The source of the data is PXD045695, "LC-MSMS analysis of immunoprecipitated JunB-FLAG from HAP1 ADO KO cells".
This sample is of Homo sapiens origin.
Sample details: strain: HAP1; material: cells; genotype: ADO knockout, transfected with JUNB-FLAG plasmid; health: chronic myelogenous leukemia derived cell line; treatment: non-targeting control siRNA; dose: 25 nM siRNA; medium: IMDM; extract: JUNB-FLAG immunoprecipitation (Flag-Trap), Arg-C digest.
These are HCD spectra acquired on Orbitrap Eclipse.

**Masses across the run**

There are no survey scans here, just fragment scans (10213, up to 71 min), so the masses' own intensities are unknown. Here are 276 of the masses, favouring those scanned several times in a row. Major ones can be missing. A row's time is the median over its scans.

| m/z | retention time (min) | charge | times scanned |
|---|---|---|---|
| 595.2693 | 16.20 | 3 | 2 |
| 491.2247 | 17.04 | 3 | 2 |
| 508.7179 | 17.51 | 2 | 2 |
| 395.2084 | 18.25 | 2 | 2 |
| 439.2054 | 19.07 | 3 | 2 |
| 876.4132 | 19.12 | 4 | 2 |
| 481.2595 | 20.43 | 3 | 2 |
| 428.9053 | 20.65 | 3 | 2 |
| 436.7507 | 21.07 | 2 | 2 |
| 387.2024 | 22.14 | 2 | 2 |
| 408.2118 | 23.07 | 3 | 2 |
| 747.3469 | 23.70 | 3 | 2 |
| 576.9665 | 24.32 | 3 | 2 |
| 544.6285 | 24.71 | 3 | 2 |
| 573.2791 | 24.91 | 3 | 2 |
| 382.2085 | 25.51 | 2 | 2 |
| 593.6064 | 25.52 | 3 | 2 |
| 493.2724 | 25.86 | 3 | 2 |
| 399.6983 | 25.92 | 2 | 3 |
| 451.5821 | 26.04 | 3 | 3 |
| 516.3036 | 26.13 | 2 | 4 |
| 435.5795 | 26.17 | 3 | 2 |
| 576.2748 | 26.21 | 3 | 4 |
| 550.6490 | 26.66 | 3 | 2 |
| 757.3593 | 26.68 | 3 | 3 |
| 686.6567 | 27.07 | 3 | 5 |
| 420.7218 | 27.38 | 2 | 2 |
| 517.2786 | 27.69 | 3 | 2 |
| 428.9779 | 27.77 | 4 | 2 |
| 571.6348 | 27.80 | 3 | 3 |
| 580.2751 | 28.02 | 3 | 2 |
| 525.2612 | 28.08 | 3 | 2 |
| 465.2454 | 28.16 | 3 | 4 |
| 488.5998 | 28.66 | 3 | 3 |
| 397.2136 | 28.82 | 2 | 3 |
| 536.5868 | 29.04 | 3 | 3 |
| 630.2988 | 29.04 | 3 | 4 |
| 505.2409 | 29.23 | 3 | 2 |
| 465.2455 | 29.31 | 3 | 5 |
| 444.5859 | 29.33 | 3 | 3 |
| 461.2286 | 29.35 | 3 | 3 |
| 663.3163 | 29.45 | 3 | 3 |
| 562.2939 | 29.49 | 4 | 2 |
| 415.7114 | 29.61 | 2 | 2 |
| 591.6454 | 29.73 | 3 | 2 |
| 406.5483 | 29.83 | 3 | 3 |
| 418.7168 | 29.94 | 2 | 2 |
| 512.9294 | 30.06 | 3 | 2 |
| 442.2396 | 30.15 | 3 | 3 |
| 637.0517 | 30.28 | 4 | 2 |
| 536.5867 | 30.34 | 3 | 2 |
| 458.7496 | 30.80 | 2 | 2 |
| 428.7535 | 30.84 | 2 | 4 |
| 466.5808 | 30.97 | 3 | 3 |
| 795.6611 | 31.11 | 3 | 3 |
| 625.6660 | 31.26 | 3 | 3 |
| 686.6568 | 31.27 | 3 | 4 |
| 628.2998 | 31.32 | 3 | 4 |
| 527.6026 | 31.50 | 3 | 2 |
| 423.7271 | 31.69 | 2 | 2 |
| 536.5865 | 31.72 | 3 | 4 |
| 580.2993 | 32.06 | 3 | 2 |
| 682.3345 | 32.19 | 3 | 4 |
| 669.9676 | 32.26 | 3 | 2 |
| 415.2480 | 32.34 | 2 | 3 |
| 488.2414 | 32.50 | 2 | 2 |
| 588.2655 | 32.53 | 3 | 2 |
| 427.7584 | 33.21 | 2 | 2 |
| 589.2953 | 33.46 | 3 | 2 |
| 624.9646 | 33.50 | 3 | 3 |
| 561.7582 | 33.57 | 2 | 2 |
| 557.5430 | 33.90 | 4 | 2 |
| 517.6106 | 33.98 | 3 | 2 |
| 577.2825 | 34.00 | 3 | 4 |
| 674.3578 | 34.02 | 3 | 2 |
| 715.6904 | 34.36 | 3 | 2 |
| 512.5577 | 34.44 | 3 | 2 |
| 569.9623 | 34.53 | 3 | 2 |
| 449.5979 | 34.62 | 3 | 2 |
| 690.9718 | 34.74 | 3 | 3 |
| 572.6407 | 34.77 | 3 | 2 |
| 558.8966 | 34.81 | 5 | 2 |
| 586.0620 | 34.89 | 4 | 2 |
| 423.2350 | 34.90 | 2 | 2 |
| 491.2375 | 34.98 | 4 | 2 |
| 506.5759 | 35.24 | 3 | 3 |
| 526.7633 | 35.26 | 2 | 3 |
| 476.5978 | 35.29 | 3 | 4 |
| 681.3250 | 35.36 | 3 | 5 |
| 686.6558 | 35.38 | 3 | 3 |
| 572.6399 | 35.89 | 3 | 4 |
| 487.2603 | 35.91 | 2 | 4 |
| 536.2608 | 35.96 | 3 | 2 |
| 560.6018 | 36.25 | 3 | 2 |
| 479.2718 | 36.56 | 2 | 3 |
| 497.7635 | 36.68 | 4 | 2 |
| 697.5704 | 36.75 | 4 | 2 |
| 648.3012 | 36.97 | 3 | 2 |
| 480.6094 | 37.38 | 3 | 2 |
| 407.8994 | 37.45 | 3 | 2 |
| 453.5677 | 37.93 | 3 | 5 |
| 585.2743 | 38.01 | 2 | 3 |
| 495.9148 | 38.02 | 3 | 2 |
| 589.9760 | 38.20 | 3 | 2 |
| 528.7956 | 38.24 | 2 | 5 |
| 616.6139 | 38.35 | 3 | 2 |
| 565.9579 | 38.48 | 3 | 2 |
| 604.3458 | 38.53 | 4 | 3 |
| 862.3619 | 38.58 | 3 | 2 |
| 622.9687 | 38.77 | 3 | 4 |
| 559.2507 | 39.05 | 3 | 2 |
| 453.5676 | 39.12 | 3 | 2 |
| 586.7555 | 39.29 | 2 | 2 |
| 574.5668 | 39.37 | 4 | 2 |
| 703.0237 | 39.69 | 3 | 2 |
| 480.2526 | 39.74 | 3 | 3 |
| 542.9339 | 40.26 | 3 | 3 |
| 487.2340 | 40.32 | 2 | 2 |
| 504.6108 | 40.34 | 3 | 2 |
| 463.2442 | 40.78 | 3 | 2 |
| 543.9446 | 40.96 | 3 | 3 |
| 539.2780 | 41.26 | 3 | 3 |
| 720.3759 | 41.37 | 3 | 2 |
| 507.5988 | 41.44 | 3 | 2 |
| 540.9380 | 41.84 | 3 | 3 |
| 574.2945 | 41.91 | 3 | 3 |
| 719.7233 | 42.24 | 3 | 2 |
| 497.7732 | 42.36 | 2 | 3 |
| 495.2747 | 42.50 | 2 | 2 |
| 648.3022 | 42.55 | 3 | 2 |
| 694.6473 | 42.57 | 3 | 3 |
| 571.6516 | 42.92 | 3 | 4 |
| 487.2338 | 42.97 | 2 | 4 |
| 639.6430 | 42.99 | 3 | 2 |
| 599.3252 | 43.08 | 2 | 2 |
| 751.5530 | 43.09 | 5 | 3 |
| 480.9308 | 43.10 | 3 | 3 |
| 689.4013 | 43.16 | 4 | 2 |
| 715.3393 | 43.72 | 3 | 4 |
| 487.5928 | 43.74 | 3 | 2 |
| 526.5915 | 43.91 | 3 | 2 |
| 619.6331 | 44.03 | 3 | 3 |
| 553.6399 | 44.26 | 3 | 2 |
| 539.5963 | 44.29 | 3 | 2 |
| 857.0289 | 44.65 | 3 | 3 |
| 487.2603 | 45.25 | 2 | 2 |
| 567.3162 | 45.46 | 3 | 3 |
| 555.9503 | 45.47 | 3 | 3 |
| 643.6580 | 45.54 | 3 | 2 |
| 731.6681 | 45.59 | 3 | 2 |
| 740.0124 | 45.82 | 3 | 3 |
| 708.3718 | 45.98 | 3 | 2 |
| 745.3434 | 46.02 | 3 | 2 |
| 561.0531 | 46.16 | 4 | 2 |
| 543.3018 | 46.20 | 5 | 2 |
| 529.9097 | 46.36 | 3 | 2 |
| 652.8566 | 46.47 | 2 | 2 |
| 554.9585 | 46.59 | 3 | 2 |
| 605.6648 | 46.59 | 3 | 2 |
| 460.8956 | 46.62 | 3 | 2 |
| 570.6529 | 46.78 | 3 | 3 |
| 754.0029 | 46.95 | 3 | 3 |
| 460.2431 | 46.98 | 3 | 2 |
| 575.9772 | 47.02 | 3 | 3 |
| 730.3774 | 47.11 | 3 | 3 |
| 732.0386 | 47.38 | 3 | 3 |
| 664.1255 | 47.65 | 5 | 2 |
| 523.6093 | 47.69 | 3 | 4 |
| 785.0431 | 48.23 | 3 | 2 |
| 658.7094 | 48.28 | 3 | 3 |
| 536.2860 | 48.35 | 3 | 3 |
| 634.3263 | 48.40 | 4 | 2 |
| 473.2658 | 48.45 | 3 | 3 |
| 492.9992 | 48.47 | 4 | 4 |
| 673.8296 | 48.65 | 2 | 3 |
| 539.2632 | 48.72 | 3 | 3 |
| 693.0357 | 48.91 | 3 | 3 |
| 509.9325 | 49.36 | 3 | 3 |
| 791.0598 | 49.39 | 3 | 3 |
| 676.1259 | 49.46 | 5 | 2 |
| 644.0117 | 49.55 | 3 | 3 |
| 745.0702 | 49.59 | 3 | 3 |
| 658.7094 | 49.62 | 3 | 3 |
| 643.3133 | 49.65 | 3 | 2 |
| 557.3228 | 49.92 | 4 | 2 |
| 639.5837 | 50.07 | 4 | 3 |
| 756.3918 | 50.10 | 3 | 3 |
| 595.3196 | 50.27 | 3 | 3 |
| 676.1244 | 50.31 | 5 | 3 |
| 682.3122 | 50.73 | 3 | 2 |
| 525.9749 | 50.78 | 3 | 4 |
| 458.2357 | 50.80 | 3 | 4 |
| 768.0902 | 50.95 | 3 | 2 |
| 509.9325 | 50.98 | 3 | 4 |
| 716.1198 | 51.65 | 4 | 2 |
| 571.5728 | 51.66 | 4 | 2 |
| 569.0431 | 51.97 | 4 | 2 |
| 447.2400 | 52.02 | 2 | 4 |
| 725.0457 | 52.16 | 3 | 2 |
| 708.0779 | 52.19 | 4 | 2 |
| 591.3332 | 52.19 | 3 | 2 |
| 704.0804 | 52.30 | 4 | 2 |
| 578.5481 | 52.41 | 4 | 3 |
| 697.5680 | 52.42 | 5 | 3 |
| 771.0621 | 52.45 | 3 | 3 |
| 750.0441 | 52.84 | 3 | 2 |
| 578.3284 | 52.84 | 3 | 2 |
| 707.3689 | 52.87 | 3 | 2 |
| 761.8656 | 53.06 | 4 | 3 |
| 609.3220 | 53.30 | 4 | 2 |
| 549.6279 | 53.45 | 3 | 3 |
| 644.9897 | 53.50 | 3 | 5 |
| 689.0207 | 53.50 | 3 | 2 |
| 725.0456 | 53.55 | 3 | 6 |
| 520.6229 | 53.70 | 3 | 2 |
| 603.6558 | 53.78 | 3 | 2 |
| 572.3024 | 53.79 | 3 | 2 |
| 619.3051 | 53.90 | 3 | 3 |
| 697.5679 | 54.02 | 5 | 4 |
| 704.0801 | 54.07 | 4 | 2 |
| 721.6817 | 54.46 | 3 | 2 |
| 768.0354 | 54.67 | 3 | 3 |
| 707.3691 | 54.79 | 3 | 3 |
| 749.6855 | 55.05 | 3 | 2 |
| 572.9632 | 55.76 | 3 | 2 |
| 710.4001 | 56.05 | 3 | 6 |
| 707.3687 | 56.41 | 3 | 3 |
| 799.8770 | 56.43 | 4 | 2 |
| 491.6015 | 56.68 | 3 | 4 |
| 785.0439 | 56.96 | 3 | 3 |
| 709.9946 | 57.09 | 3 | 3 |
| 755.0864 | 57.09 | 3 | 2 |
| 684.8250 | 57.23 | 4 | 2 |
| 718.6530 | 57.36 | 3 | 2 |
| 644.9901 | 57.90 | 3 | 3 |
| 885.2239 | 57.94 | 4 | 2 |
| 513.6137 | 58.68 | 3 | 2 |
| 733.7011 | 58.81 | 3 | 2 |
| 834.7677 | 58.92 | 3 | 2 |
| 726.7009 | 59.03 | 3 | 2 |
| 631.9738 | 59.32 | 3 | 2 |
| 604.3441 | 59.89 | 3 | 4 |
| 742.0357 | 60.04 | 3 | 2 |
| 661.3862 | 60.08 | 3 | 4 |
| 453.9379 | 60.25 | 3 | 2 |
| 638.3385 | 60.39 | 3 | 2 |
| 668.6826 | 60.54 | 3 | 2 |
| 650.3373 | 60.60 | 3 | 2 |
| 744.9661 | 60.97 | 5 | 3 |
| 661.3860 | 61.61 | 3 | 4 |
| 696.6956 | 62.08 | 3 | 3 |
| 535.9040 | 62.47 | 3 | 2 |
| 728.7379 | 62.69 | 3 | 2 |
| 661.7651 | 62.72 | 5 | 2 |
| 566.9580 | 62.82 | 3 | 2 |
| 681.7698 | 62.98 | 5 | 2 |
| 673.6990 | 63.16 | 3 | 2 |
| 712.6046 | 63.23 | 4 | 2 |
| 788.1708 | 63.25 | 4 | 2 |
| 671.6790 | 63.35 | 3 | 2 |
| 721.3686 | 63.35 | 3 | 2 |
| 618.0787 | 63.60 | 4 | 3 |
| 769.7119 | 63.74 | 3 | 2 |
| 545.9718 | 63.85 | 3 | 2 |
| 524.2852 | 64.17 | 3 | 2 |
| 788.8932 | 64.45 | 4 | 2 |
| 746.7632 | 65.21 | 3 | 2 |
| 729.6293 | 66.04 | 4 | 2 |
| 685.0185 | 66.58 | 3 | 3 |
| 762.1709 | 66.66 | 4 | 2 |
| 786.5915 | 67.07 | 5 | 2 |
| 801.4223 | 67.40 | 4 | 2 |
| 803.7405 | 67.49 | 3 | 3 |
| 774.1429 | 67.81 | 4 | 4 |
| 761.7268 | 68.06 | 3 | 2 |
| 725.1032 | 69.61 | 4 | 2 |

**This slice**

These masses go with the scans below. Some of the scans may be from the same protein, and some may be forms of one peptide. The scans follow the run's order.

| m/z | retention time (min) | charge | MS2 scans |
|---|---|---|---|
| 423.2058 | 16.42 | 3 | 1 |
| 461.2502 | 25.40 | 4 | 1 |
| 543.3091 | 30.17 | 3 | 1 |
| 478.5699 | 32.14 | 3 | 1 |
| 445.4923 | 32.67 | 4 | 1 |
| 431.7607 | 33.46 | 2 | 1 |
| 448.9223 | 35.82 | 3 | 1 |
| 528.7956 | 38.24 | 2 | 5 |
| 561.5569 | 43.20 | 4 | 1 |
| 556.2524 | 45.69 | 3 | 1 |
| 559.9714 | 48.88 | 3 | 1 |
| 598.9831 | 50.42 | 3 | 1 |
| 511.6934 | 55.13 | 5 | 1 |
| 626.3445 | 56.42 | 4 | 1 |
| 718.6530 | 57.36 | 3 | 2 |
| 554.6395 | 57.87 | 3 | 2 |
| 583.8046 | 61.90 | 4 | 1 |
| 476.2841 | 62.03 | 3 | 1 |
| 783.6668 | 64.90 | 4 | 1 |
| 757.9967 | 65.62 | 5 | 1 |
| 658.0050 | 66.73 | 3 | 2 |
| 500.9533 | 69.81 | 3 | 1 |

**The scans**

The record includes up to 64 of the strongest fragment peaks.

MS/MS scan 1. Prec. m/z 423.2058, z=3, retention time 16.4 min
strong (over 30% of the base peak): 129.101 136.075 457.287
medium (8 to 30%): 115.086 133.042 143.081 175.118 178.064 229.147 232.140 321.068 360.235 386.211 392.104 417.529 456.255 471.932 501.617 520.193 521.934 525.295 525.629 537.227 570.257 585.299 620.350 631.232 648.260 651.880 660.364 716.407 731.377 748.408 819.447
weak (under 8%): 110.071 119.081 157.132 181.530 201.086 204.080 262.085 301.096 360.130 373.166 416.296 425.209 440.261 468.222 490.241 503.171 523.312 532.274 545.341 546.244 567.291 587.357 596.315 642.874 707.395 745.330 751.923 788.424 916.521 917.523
Best candidate: KC[+57.0215]C[+57.0215]AQYPKGR
Confidence: 0.99
Other contenders: none
What each peak is: y4 (457.287), Imm-Y (136.075), y5 (620.350), y1 (175.118), y4++ (229.147), y7 (819.447), y9++ (570.257), y3 (360.235), y6 (748.408), y2 (232.140), b4 (520.193), internal C[+57.0215]C[+57.0215]A (392.104), internal C[+57.0215]C[+57.0215] (321.068), b5-NH3 (631.232), prec-NH3+++ (417.529), y6-NH3 (731.377), b5 (648.260), Imm-C(cam) (133.042), y8++ (490.241), y4-NH3 (440.261), b4-NH3 (503.171), internal C[+57.0215]AQ (360.130)

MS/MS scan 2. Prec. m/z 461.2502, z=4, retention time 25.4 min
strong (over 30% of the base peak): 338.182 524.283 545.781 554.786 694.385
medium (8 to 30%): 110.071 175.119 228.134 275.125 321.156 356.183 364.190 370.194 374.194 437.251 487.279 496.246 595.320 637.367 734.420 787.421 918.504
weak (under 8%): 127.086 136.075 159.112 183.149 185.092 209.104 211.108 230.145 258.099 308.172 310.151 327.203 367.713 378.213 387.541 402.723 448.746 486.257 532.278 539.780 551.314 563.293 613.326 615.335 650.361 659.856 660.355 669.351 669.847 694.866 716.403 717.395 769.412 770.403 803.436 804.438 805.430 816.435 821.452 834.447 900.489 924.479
Best candidate: HHVLQTAHPSPLSVYR
Confidence: 0.99
Other contenders: none
What each peak is: y4 (524.283), b10++ (554.786), y2 (338.182), b10-H2O++ (545.781), b2 (275.125), b3 (374.194), y8 (918.504), y3 (437.251), Imm-H (110.071), y6 (734.420), b3-H2O (356.183), b7 (787.421), y2-NH3 (321.156), b4 (487.279), y1 (175.119), y5 (637.367), b10+++ (370.194), Imm-Y (136.075), b8 (924.479), internal TAH (310.151), y12-NH3++ (669.847), b5++ (308.172), y6++ (367.713), y6-H2O (716.403), b12++ M+1 (660.355), internal PS (185.092), y6-NH3 (717.395), b7-H2O (769.412), b12++ (659.856), y8-H2O (900.489), y7 (821.452), y12-H2O++ (669.351), b5 (615.335), y7-H2O (803.436), internal AH (209.104)

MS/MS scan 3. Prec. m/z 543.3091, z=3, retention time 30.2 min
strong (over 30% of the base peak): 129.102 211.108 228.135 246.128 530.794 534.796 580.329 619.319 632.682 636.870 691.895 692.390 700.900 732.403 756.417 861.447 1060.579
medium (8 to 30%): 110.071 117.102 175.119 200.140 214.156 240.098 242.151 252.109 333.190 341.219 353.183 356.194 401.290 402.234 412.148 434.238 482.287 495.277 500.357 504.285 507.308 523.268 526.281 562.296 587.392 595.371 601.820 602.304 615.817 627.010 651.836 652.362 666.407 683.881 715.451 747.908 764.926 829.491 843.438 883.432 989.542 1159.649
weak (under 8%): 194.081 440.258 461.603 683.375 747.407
Best candidate: VQQLVAKELGQTGTR
Confidence: 0.99
Other contenders: none
What each peak is: y13-NH3++ (692.390), y8 (861.447), y6 (619.319), b2 (228.135), y13++ (700.900), y7 (732.403), y10++ (530.794), y12++ (636.870), y10 (1060.579), y14-NH3++ (756.417), y13-H2O++ (691.895), y11++ (580.329), b2-NH3 (211.108), y9 (989.542), b3 (356.194), y4 (434.238), y11 (1159.649), a2 (200.140), y9++ (495.277), y1 (175.119), y14++ (764.926), y5 (562.296), y8-H2O (843.438), internal QLV (341.219), internal QL (242.151), y3 (333.190), internal QL-CO (214.156)
Probably co-isolated: QENGASVILR, 2+, precursor 543.80. Ions: y3 (401.290), y4 (500.357), y5 (587.392), y7 (715.451), y8 (829.491)

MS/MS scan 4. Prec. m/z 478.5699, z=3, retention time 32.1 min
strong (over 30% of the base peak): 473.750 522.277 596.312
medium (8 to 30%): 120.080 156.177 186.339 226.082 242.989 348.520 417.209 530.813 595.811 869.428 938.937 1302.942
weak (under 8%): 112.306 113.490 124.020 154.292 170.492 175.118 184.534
Best candidate: ENFPLC[+57.0215]GRDVAR
Confidence: 0.90
Other contenders: none
What each peak is: y9++ (522.277), y8++ (473.750), y9+++ (348.520), Imm-F (120.080), y10++ (595.811), y7++ (417.209), b2-H2O (226.082), y1 (175.118)

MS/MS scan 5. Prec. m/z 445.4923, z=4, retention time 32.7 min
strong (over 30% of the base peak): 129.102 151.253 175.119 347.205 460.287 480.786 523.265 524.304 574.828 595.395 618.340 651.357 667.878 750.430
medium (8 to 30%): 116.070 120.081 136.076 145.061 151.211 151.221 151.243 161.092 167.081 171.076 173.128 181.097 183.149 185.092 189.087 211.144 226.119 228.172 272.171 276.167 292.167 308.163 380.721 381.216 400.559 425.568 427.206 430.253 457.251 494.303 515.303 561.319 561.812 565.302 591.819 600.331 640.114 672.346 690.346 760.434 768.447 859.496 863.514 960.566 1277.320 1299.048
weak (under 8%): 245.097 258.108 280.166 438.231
Best candidate: M[+15.9949]PSLPSYKVGDKIATR
Confidence: 0.99
Other contenders: none
What each peak is: y3 (347.205), y4 (460.287), y12++ (667.878), y1 (175.119), y8++ (430.253), y7 (760.434), Imm-Y (136.076), b4-CH4SO (381.216), y9++ (494.303), y2 (276.167), y8 (859.496), y7++ (380.721), b6-CH4SO (565.302), b4-H2O (427.206), b2-CH4SO (181.097), b2 (245.097)

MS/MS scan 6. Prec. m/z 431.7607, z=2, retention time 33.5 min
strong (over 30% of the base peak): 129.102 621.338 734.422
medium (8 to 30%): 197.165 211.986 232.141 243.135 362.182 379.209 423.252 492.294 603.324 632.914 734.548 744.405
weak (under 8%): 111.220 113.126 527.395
Best candidate: KIELFGR
Confidence: 0.99
Other contenders: none
What each peak is: y5 (621.338), y6 (734.422), y4 (492.294), y3-NH3 (362.182), internal IE (243.135), prec-NH3++ (423.252), y5-H2O (603.324), y3 (379.209), y2 (232.141)

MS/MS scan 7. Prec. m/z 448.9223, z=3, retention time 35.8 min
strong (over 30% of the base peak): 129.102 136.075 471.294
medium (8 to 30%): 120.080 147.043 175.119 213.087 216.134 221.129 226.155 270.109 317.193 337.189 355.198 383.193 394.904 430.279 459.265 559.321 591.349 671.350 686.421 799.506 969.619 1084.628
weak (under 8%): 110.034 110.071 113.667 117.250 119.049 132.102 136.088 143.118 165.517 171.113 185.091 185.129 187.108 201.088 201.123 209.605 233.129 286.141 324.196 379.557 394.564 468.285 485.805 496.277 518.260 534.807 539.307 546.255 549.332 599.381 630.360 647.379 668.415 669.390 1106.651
Best candidate: YPDGIISKPKNL
Confidence: 0.99
Other contenders: none
What each peak is: Imm-Y (136.075), y4 (471.294), y6 (686.421), internal PDGI (383.193), internal PDG (270.109), y7 (799.506), y11++ (591.349), y9 (969.619), y10 (1084.628), a2 (233.129), a5 (518.260), internal DGI (286.141), internal PDGII (496.277), y6-NH3 (669.390), y6-H2O (668.415), b5 (546.255), y1 (132.102)

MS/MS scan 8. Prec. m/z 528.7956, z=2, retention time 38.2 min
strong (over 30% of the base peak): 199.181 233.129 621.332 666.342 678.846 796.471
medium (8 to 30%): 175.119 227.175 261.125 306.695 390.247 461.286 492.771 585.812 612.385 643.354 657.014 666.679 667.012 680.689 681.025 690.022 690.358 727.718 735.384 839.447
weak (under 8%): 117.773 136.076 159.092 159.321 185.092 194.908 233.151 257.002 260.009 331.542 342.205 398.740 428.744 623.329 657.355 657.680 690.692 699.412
Best candidate: none found

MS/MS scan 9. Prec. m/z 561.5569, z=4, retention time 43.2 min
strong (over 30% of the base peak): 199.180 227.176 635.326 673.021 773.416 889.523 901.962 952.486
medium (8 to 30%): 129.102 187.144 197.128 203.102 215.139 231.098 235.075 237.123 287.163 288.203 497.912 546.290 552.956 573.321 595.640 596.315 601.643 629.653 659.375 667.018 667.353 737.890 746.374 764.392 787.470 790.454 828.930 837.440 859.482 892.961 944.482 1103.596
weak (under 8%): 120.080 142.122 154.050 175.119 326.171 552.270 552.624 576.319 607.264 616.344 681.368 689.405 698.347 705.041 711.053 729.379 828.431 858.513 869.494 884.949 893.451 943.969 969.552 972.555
Best candidate: IILTEQANEKMNAKLEELR
Confidence: 0.99
Other contenders: none
What each peak is: a2 (199.180), y13++ (773.416), y15++ (901.962), b2 (227.176), y16+++ (635.326), y17+++ (673.021), y16++ (952.486), y5 (659.375), y14-NH3++ (828.930), y14++ (837.440), y12++ (737.890), y2 (288.203), internal LT (215.139), internal LT-CO (187.144), y6 (787.470), y4 (546.290), y9 (1103.596), y15+++ (601.643), internal LT-H2O (197.128), y15-H2O++ (892.961), internal TE (231.098), internal TE-CO (203.102), y1 (175.119), y15-NH3++ (893.451), y10++ (616.344), y8 (972.555), y14-H2O++ (828.431), y16-NH3++ (943.969), y7 (858.513), y12-NH3++ (729.379)

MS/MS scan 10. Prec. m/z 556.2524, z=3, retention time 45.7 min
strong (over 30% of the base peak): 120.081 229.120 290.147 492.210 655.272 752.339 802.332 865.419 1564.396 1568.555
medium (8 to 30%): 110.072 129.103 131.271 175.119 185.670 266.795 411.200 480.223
Best candidate: DHNLSANLFYSDDR
Confidence: 0.99
Other contenders: none
What each peak is: y5 (655.272), Imm-F (120.081), b7 (752.339), y2 (290.147), y6 (802.332), y4 (492.210), b8 (865.419), b4 (480.223), y1 (175.119), Imm-H (110.072)

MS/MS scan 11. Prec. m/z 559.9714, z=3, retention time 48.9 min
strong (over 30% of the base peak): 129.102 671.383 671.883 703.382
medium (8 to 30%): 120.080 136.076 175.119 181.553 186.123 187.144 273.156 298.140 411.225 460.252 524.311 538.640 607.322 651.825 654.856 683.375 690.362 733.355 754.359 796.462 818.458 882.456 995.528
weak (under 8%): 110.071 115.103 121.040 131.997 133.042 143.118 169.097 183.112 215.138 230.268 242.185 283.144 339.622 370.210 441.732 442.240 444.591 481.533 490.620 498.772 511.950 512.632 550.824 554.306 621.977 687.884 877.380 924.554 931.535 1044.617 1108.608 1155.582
Best candidate: SGKPAELLKM[+15.9949]FGIDR
Confidence: 0.99
Other contenders: none
What each peak is: y12++ (703.382), y12-CH4SO++ M+1 (671.883), y12-CH4SO++ (671.383), y6 (754.359), y5 (607.322), y6-CH4SO (690.362), y7 (882.456), prec-CH4SO+++ (538.640), internal PAEL (411.225), y1 (175.119), Imm-F (120.080), y4 (460.252), b8 (796.462), internal PAE (298.140), b3 (273.156), y8 (995.528), y11++ (654.856), b7 (683.375), y7-CH4SO (818.458), internal PAELL (524.311), y4-H2O (442.240), b9 (924.554), prec-NH3+++ (554.306), y9 (1108.608), y8-CH4SO (931.535), y9-CH4SO (1044.617), y7++ (441.732), b4 (370.210)

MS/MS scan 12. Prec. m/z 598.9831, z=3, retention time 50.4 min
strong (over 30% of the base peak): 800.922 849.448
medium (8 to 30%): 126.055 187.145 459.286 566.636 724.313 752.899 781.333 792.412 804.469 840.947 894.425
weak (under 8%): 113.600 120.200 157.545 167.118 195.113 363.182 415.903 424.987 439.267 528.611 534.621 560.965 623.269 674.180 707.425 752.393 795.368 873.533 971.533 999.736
Best candidate: PPPPRVASVLGTMEMGR
Confidence: 0.99
Other contenders: none
What each peak is: y15++ (800.922), y16++ (849.448), y16+++ (566.636), y7 (781.333), y14++ M+1 (752.899), y6 (724.313), y15-NH3++ (792.412), y8 (894.425), y14++ (752.393), b2 (195.113), y3 (363.182), a2 (167.118), y5 (623.269)

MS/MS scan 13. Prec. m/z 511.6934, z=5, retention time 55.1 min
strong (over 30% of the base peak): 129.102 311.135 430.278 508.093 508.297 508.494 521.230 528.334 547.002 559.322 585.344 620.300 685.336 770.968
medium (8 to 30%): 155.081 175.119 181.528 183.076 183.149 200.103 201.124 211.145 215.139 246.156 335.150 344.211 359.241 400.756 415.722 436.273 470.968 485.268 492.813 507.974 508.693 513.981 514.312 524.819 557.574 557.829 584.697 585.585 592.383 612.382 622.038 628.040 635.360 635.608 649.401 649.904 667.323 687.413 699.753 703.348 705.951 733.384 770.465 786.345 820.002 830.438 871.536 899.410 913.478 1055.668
Best candidate: QAQMSKELVELNKALALKEALAR
Confidence: 0.99
Other contenders: none
What each peak is: y5 (559.322), prec-H2O^5 M+2 (508.494), prec-H2O^5 M+1 (508.297), y4 (430.278), b3-NH3 (311.135), y10++ (528.334), prec-H2O^5 (508.093), y15+++ (547.002), y14++ M+1 (770.968), y3 (359.241), y11++ (592.383), y12++ M+1 (649.904), y12++ (649.401), y13+++ (470.968), b7-NH3 (786.345), y14+++ M+1 (514.312), y6 (687.413), y13++ (705.951), prec-H2O^5 M+3 (508.693), y1 (175.119), y14++ (770.465), y2 (246.156), y14+++ (513.981), y9++ (492.813), y15++ (820.002), b2-NH3 (183.076), y16+++ (584.697), y8++ (436.273), y8 (871.536), y6++ (344.211), y10 (1055.668), b2 (200.103), y7++ (400.756)

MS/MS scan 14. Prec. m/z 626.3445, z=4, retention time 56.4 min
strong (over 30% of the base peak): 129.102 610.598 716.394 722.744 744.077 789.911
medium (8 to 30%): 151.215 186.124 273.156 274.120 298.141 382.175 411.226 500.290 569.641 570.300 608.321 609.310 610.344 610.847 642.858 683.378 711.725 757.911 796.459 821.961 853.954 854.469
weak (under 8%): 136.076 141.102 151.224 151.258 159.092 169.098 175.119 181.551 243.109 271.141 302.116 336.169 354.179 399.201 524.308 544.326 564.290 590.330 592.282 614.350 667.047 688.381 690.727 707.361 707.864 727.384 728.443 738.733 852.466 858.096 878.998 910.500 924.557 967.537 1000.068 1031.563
Relative to scan 11, this peptide measures about 824.46 Da heavier. The peaks in common include scan 11's b3, b7, b8, b9 and y1. Moved by the same mass, divided by the ion's charge: scan 11's y7++ to 853.954 (y15++ here).
Best candidate: SGKPAELLKM[+15.9949]FGIDRDAIAQAVR
Confidence: 0.99
Other contenders: none
What each peak is: y20+++ (744.077), prec-CH4SO++++ M+1 (610.598), y13++ (716.394), y14++ (789.911), y14-CH4SO++ (757.911), prec-CH4SO++++ M+2 (610.847), y12++ (642.858), prec-CH4SO++++ (610.344), y15++ (853.954), y15-CH4SO++ (821.961), b8 (796.459), internal PAEL (411.226), b7 (683.378), internal PAE (298.141), y9++ (500.290), y19+++ (711.725), y15+++ (569.641), b3 (273.156), y16++ (910.500), y1 (175.119), internal PAELL (524.308), y18++ (1031.563), y7 (728.443), internal AQA (271.141), y21++++ (590.330), y5 (544.326), b9 (924.557), y11++ (614.350)

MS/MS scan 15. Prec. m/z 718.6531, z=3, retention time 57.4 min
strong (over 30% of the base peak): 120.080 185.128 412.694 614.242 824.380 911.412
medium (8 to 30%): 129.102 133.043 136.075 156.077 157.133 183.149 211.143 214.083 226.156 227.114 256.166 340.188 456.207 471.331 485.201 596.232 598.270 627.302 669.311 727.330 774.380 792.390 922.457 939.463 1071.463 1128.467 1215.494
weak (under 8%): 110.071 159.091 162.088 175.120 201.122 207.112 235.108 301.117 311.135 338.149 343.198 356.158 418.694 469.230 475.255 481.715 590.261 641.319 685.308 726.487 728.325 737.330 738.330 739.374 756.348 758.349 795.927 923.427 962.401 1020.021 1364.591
Best candidate: ALASNTSFFSGC[+57.0215]SPIEEEAH
Confidence: 0.99
Other contenders: none
What each peak is: y7 (824.380), y7++ (412.694), Imm-F (120.080), y5 (614.242), y8 (911.412), b2 (185.128), a2 (157.133), y6 (727.330), y1 (156.077), y11 (1215.494), y4 (485.201), internal PIEEEA (669.311), y2 (227.114), y10 (1128.467), b8-H2O (774.380), internal PI-CO (183.149), b8 (792.390), y8++ (456.207), Imm-C(cam) (133.043), b3 (256.166), internal PIE (340.188), b7-H2O (627.302), internal PI (211.143), internal PIEEE (598.270), b9 (939.463), y5-H2O (596.232), internal PIEE (469.230), y3 (356.158), internal SF-CO (207.112), Imm-H (110.071), y3-H2O (338.149), b4 (343.198), internal SF (235.108)

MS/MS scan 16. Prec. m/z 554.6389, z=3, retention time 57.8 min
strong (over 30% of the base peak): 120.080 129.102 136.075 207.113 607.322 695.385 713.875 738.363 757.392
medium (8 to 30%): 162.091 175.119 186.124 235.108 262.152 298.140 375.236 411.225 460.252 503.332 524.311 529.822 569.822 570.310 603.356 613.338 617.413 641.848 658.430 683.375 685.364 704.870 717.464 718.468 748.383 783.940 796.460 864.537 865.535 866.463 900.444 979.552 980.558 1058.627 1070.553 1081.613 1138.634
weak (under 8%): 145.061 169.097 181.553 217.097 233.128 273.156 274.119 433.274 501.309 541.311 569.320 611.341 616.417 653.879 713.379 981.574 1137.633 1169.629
Compared with scan 11, this peptide measures about 16.00 Da lighter. Shared peaks include that scan's b3, b7, b8, y1, y4 and y5. Moved by the same mass, divided by the ion's charge: scan 11's y6 to 738.363, y7 to 866.463, y8 to 979.552, y12++ to 695.385.
Best candidate: SGKPAELLKMFGIDR
Confidence: 0.99
Other contenders: none
What each peak is: Imm-F (120.080), y12++ (695.385), y6 (738.363), y5 (607.322), y8 (979.552), y7 (866.463), y1 (175.119), b8 (796.460), b7 (683.375), internal PAEL (411.225), y4 (460.252), internal PAE (298.140), internal PAELL (524.311), b2 (145.061), y10++ (611.341), b3 (273.156)

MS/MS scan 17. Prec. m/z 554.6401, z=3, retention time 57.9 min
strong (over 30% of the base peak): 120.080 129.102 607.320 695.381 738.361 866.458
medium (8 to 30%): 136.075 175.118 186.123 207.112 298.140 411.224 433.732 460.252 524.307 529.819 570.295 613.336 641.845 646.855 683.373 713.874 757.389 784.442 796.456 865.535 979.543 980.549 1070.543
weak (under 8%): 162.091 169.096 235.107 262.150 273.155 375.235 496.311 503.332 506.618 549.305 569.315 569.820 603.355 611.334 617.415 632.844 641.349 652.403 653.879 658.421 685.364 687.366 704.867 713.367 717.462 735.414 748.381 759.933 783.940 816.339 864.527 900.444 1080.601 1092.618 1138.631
Same precursor as scan 16 and at about the same time. The peaks in common include scan 16's y1, y4, y5, y6, y7, y8, y10++ and y12++.
Best candidate: SGKPAELLKMFGIDR
Confidence: 0.99
Other contenders: none
What each peak is: y12++ (695.381), y6 (738.361), Imm-F (120.080), y5 (607.320), y7 (866.458), y4 (460.252), internal GK (186.123), b8 (796.456), y1 (175.118), y8 M+1 (980.549), internal PAEL (411.224), b7 (683.373), y8 (979.543), internal PAELL (524.307), internal PAE (298.140), y11++ (646.855), y7++ (433.732), y10++ (611.334), y9 (1092.618), internal PA (169.096), internal PAELLK (652.403), b3 (273.155)

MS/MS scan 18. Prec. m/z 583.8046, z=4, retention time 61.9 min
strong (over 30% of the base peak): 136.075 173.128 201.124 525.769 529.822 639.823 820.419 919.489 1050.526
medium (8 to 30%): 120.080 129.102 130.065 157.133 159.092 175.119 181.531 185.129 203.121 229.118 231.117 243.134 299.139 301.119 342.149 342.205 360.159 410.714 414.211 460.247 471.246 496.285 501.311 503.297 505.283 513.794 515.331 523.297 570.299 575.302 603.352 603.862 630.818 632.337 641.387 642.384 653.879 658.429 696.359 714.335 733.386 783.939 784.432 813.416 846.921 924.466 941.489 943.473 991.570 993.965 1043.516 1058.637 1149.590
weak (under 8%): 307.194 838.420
Best candidate: VKNWLGNEIEVMVSTEEAKR
Confidence: 0.99
Other contenders: none
What each peak is: y7 (820.419), y8 (919.489), y9++ (525.769), y11++ (639.823), y9 (1050.526), internal EV-CO (201.124), y10++ (575.302), y8++ (460.247), internal VM-CO (203.121), y11-H2O++ (630.818), internal EV (229.118), b8 (941.489), y6 (733.386), y7++ (410.714), y12++ (696.359), internal EI (243.134), y1 (175.119), y5 (632.337), internal EVM (360.159), internal VM (231.117), b8++ (471.246), b8-NH3 (924.466), internal IEV (342.205), internal EVM-H2O (342.149), y4 (503.297), Imm-W (159.092), y10 (1149.590), b5 (641.387)

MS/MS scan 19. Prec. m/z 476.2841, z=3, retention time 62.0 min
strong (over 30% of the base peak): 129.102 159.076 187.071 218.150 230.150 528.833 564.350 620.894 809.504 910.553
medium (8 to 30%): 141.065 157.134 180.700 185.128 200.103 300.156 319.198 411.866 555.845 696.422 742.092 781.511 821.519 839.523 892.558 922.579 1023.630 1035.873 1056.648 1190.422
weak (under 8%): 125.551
Best candidate: DAIAQAVRGLITKA
Confidence: 0.90
Other contenders: none
What each peak is: y11++ (564.350), a2 (159.076), b2 (187.071), internal TK (230.150), y2 (218.150), y12++ (620.894), y10++ (528.833), b3 (300.156), internal AI-CO (157.134), y3 (319.198), internal AQ (200.103), internal AI (185.128), y10 (1056.648)

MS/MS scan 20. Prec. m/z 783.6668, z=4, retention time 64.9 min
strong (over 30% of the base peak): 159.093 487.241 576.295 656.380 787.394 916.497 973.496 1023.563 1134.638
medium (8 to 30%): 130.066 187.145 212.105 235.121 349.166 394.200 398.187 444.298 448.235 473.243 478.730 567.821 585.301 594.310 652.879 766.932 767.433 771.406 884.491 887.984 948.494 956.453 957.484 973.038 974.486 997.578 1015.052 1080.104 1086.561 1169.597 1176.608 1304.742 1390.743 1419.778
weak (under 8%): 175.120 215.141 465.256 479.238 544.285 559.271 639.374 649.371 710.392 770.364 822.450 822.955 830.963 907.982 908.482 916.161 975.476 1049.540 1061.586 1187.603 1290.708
Best candidate: PHNVQPNWITLGNQLDGIHLLDPDVVAR
Confidence: 0.99
Other contenders: none
What each peak is: y6 (656.380), y17++ (916.497), y19++ (1023.563), b5 (576.295), b8++ (487.241), b7 (787.394), y10 (1134.638), Imm-W (159.093), y8 (884.491), y18++ (973.038), y7 (771.406), b10++ (594.310), y4 (444.298), y9 (997.578), y12 (1304.742), y12++ (652.879), internal PN (212.105), b2 (235.121), b10-H2O++ (585.301), y16++ (887.984), y19-NH3++ (1015.052), y13 (1419.778), internal PNW (398.187), y20++ (1080.104), internal IT-CO (187.145), b9 (1086.561), b4 (448.235), b7++ (394.200), y10++ (567.821), b8-NH3 (956.453), b8-NH3++ (478.730), y14++ M+1 (767.433), y14++ (766.932), b10-H2O (1169.597), b3 (349.166), y17-NH3++ M+1 (908.482), y13++ (710.392), internal IT (215.141), y15-NH3++ M+1 (822.955), internal HNVQ (479.238), y1 (175.120), b10 (1187.603), y15-NH3++ (822.450), y17-NH3++ (907.982), b7-NH3 (770.364), b5-NH3 (559.271), y15++ (830.963)

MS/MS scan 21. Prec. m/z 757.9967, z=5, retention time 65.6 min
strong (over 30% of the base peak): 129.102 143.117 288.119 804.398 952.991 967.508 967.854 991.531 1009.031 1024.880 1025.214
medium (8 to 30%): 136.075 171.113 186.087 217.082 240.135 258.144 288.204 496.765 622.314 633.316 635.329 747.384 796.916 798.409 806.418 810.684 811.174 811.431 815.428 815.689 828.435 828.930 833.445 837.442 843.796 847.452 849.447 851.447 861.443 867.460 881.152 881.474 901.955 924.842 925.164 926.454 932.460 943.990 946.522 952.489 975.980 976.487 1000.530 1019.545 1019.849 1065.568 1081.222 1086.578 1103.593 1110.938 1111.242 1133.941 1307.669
Relative to scan 9, this peptide measures about 1542.75 Da heavier. Recurring here: that scan's y2, y9, y14++, y15++, y16++ and y16+++.
Best candidate: GLSEAAGQTAQMLERIILTEQANEKMNAKLEELR
Confidence: 0.90
Other contenders: none
What each peak is: y26+++ M+1 (1025.214), y26+++ (1024.880), a2 (143.117), internal SEA (288.119), y16++ M+1 (952.991), y17++ (1009.031), y24+++ (967.508), y16++ (952.489), b2 (171.113), y28+++ (1086.578), y16+++ (635.329), b16++ (828.930), y15++ (901.955), y22+++ (881.152), y18++ (1065.568), y14++ (837.442), b3-H2O (240.135), y9 (1103.593), y30+++ (1133.941), b3 (258.144), y2 (288.204), y23+++ (924.842), y14-H2O++ (828.435)

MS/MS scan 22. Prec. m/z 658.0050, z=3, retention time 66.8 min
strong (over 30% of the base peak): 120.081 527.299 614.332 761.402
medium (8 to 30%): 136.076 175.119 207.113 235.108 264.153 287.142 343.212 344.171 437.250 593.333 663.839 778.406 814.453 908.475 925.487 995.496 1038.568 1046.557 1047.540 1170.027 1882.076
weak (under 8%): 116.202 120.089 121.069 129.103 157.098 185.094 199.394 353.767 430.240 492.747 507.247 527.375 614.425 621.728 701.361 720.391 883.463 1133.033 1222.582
Best candidate: [+42.0106]-MIGQKTLYSFFSPSPAR
Confidence: 0.99
Other contenders: none
What each peak is: y5 (527.299), y6 (614.332), Imm-F (120.081), y7 (761.402), b7 (814.453), Imm-Y (136.076), b9-H2O (1046.557), y3 (343.212), y5++ (264.153), y4-NH3++ (207.113), y1 (175.119), y9 (995.496), b9-NH3 (1047.540), y8 (908.475), b2 (287.142), internal SF (235.108), b3 (344.171), y4 (430.240), b6 (701.361), internal SP (185.094), internal SP-CO (157.098)

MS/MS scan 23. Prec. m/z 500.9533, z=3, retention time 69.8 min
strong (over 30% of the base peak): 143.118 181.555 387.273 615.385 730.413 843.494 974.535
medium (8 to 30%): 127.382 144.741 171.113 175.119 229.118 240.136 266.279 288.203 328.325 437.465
Best candidate: GLLGSVMLDLDVLR
Confidence: 0.99
Other contenders: none
What each peak is: y6 (730.413), y5 (615.385), a2 (143.118), y7 (843.494), y3 (387.273), y8 (974.535), b2 (171.113), y1 (175.119), internal LD (229.118), y2 (288.203)

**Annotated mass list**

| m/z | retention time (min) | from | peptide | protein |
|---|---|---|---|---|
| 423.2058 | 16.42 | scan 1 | KC[+57.0215]C[+57.0215]AQYPKGR | CMC4 |
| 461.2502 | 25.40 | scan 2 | HHVLQTAHPSPLSVYR | UNG |
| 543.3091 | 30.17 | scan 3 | VQQLVAKELGQTGTR | AUP1 |
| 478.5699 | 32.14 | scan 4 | ENFPLC[+57.0215]GRDVAR | MTG1 |
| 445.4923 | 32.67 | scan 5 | M[+15.9949]PSLPSYKVGDKIATR | TKT |
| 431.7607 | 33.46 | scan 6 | KIELFGR | METTL3 |
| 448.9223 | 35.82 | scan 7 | YPDGIISKPKNL | METTL3 |
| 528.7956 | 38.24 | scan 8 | unassigned | - |
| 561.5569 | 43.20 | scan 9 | IILTEQANEKMNAKLEELR | KIF4A |
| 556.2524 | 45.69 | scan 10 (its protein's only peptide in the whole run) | DHNLSANLFYSDDR | OAZ1 (rests on one peptide) |
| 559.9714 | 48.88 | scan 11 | SGKPAELLKM[+15.9949]FGIDR | TKT |
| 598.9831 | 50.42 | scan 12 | PPPPRVASVLGTMEMGR | AKR7A2 |
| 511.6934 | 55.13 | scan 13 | QAQMSKELVELNKALALKEALAR | KIF4A |
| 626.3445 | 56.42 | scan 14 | SGKPAELLKM[+15.9949]FGIDRDAIAQAVR | TKT |
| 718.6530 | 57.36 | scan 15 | ALASNTSFFSGC[+57.0215]SPIEEEAH | KIF4A (or a close relative) |
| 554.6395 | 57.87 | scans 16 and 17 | SGKPAELLKMFGIDR | TKT |
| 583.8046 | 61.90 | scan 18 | VKNWLGNEIEVMVSTEEAKR | KIF4A |
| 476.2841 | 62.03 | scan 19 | DAIAQAVRGLITKA | TKT |
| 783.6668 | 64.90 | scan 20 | PHNVQPNWITLGNQLDGIHLLDPDVVAR | METTL3 |
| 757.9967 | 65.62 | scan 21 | GLSEAAGQTAQMLERIILTEQANEKMNAKLEELR | KIF4A |
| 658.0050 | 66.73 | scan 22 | [+42.0106]-MIGQKTLYSFFSPSPAR | UNG |
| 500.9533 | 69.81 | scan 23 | GLLGSVMLDLDVLR | MTG1 |

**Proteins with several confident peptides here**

- Scans 2 and 22: 2 peptides of Uracil-DNA glycosylase (UNG, P13051). These scans cover residues 1-17 and 270-285 of its 313 residues.
- Scans 4 and 23: 2 peptides of Mitochondrial ribosome-associated GTPase 1 (MTG1, Q9BT17). These scans cover residues 18-29 and 312-325 of its 334 residues.
- Scans 5, 11, 14, 16, 17 and 19: 4 peptides of Transketolase (TKT, P29401). These scans cover residues 303-318 and 595-623 of its 623 residues.
- Scans 6, 7 and 20: 3 peptides of N(6)-adenosine-methyltransferase catalytic subunit METTL3 (METTL3, Q86U44). These scans cover residues 530-564 and 569-580 of its 580 residues.
- Scans 9, 13, 15, 18 and 21: 5 peptides of Chromosome-associated kinesin KIF4A (KIF4A, O95239). These scans cover residues 405-438, 519-541, 743-762 and 1213-1232 of its 1232 residues. 1 of the peptides could also come from a close relative.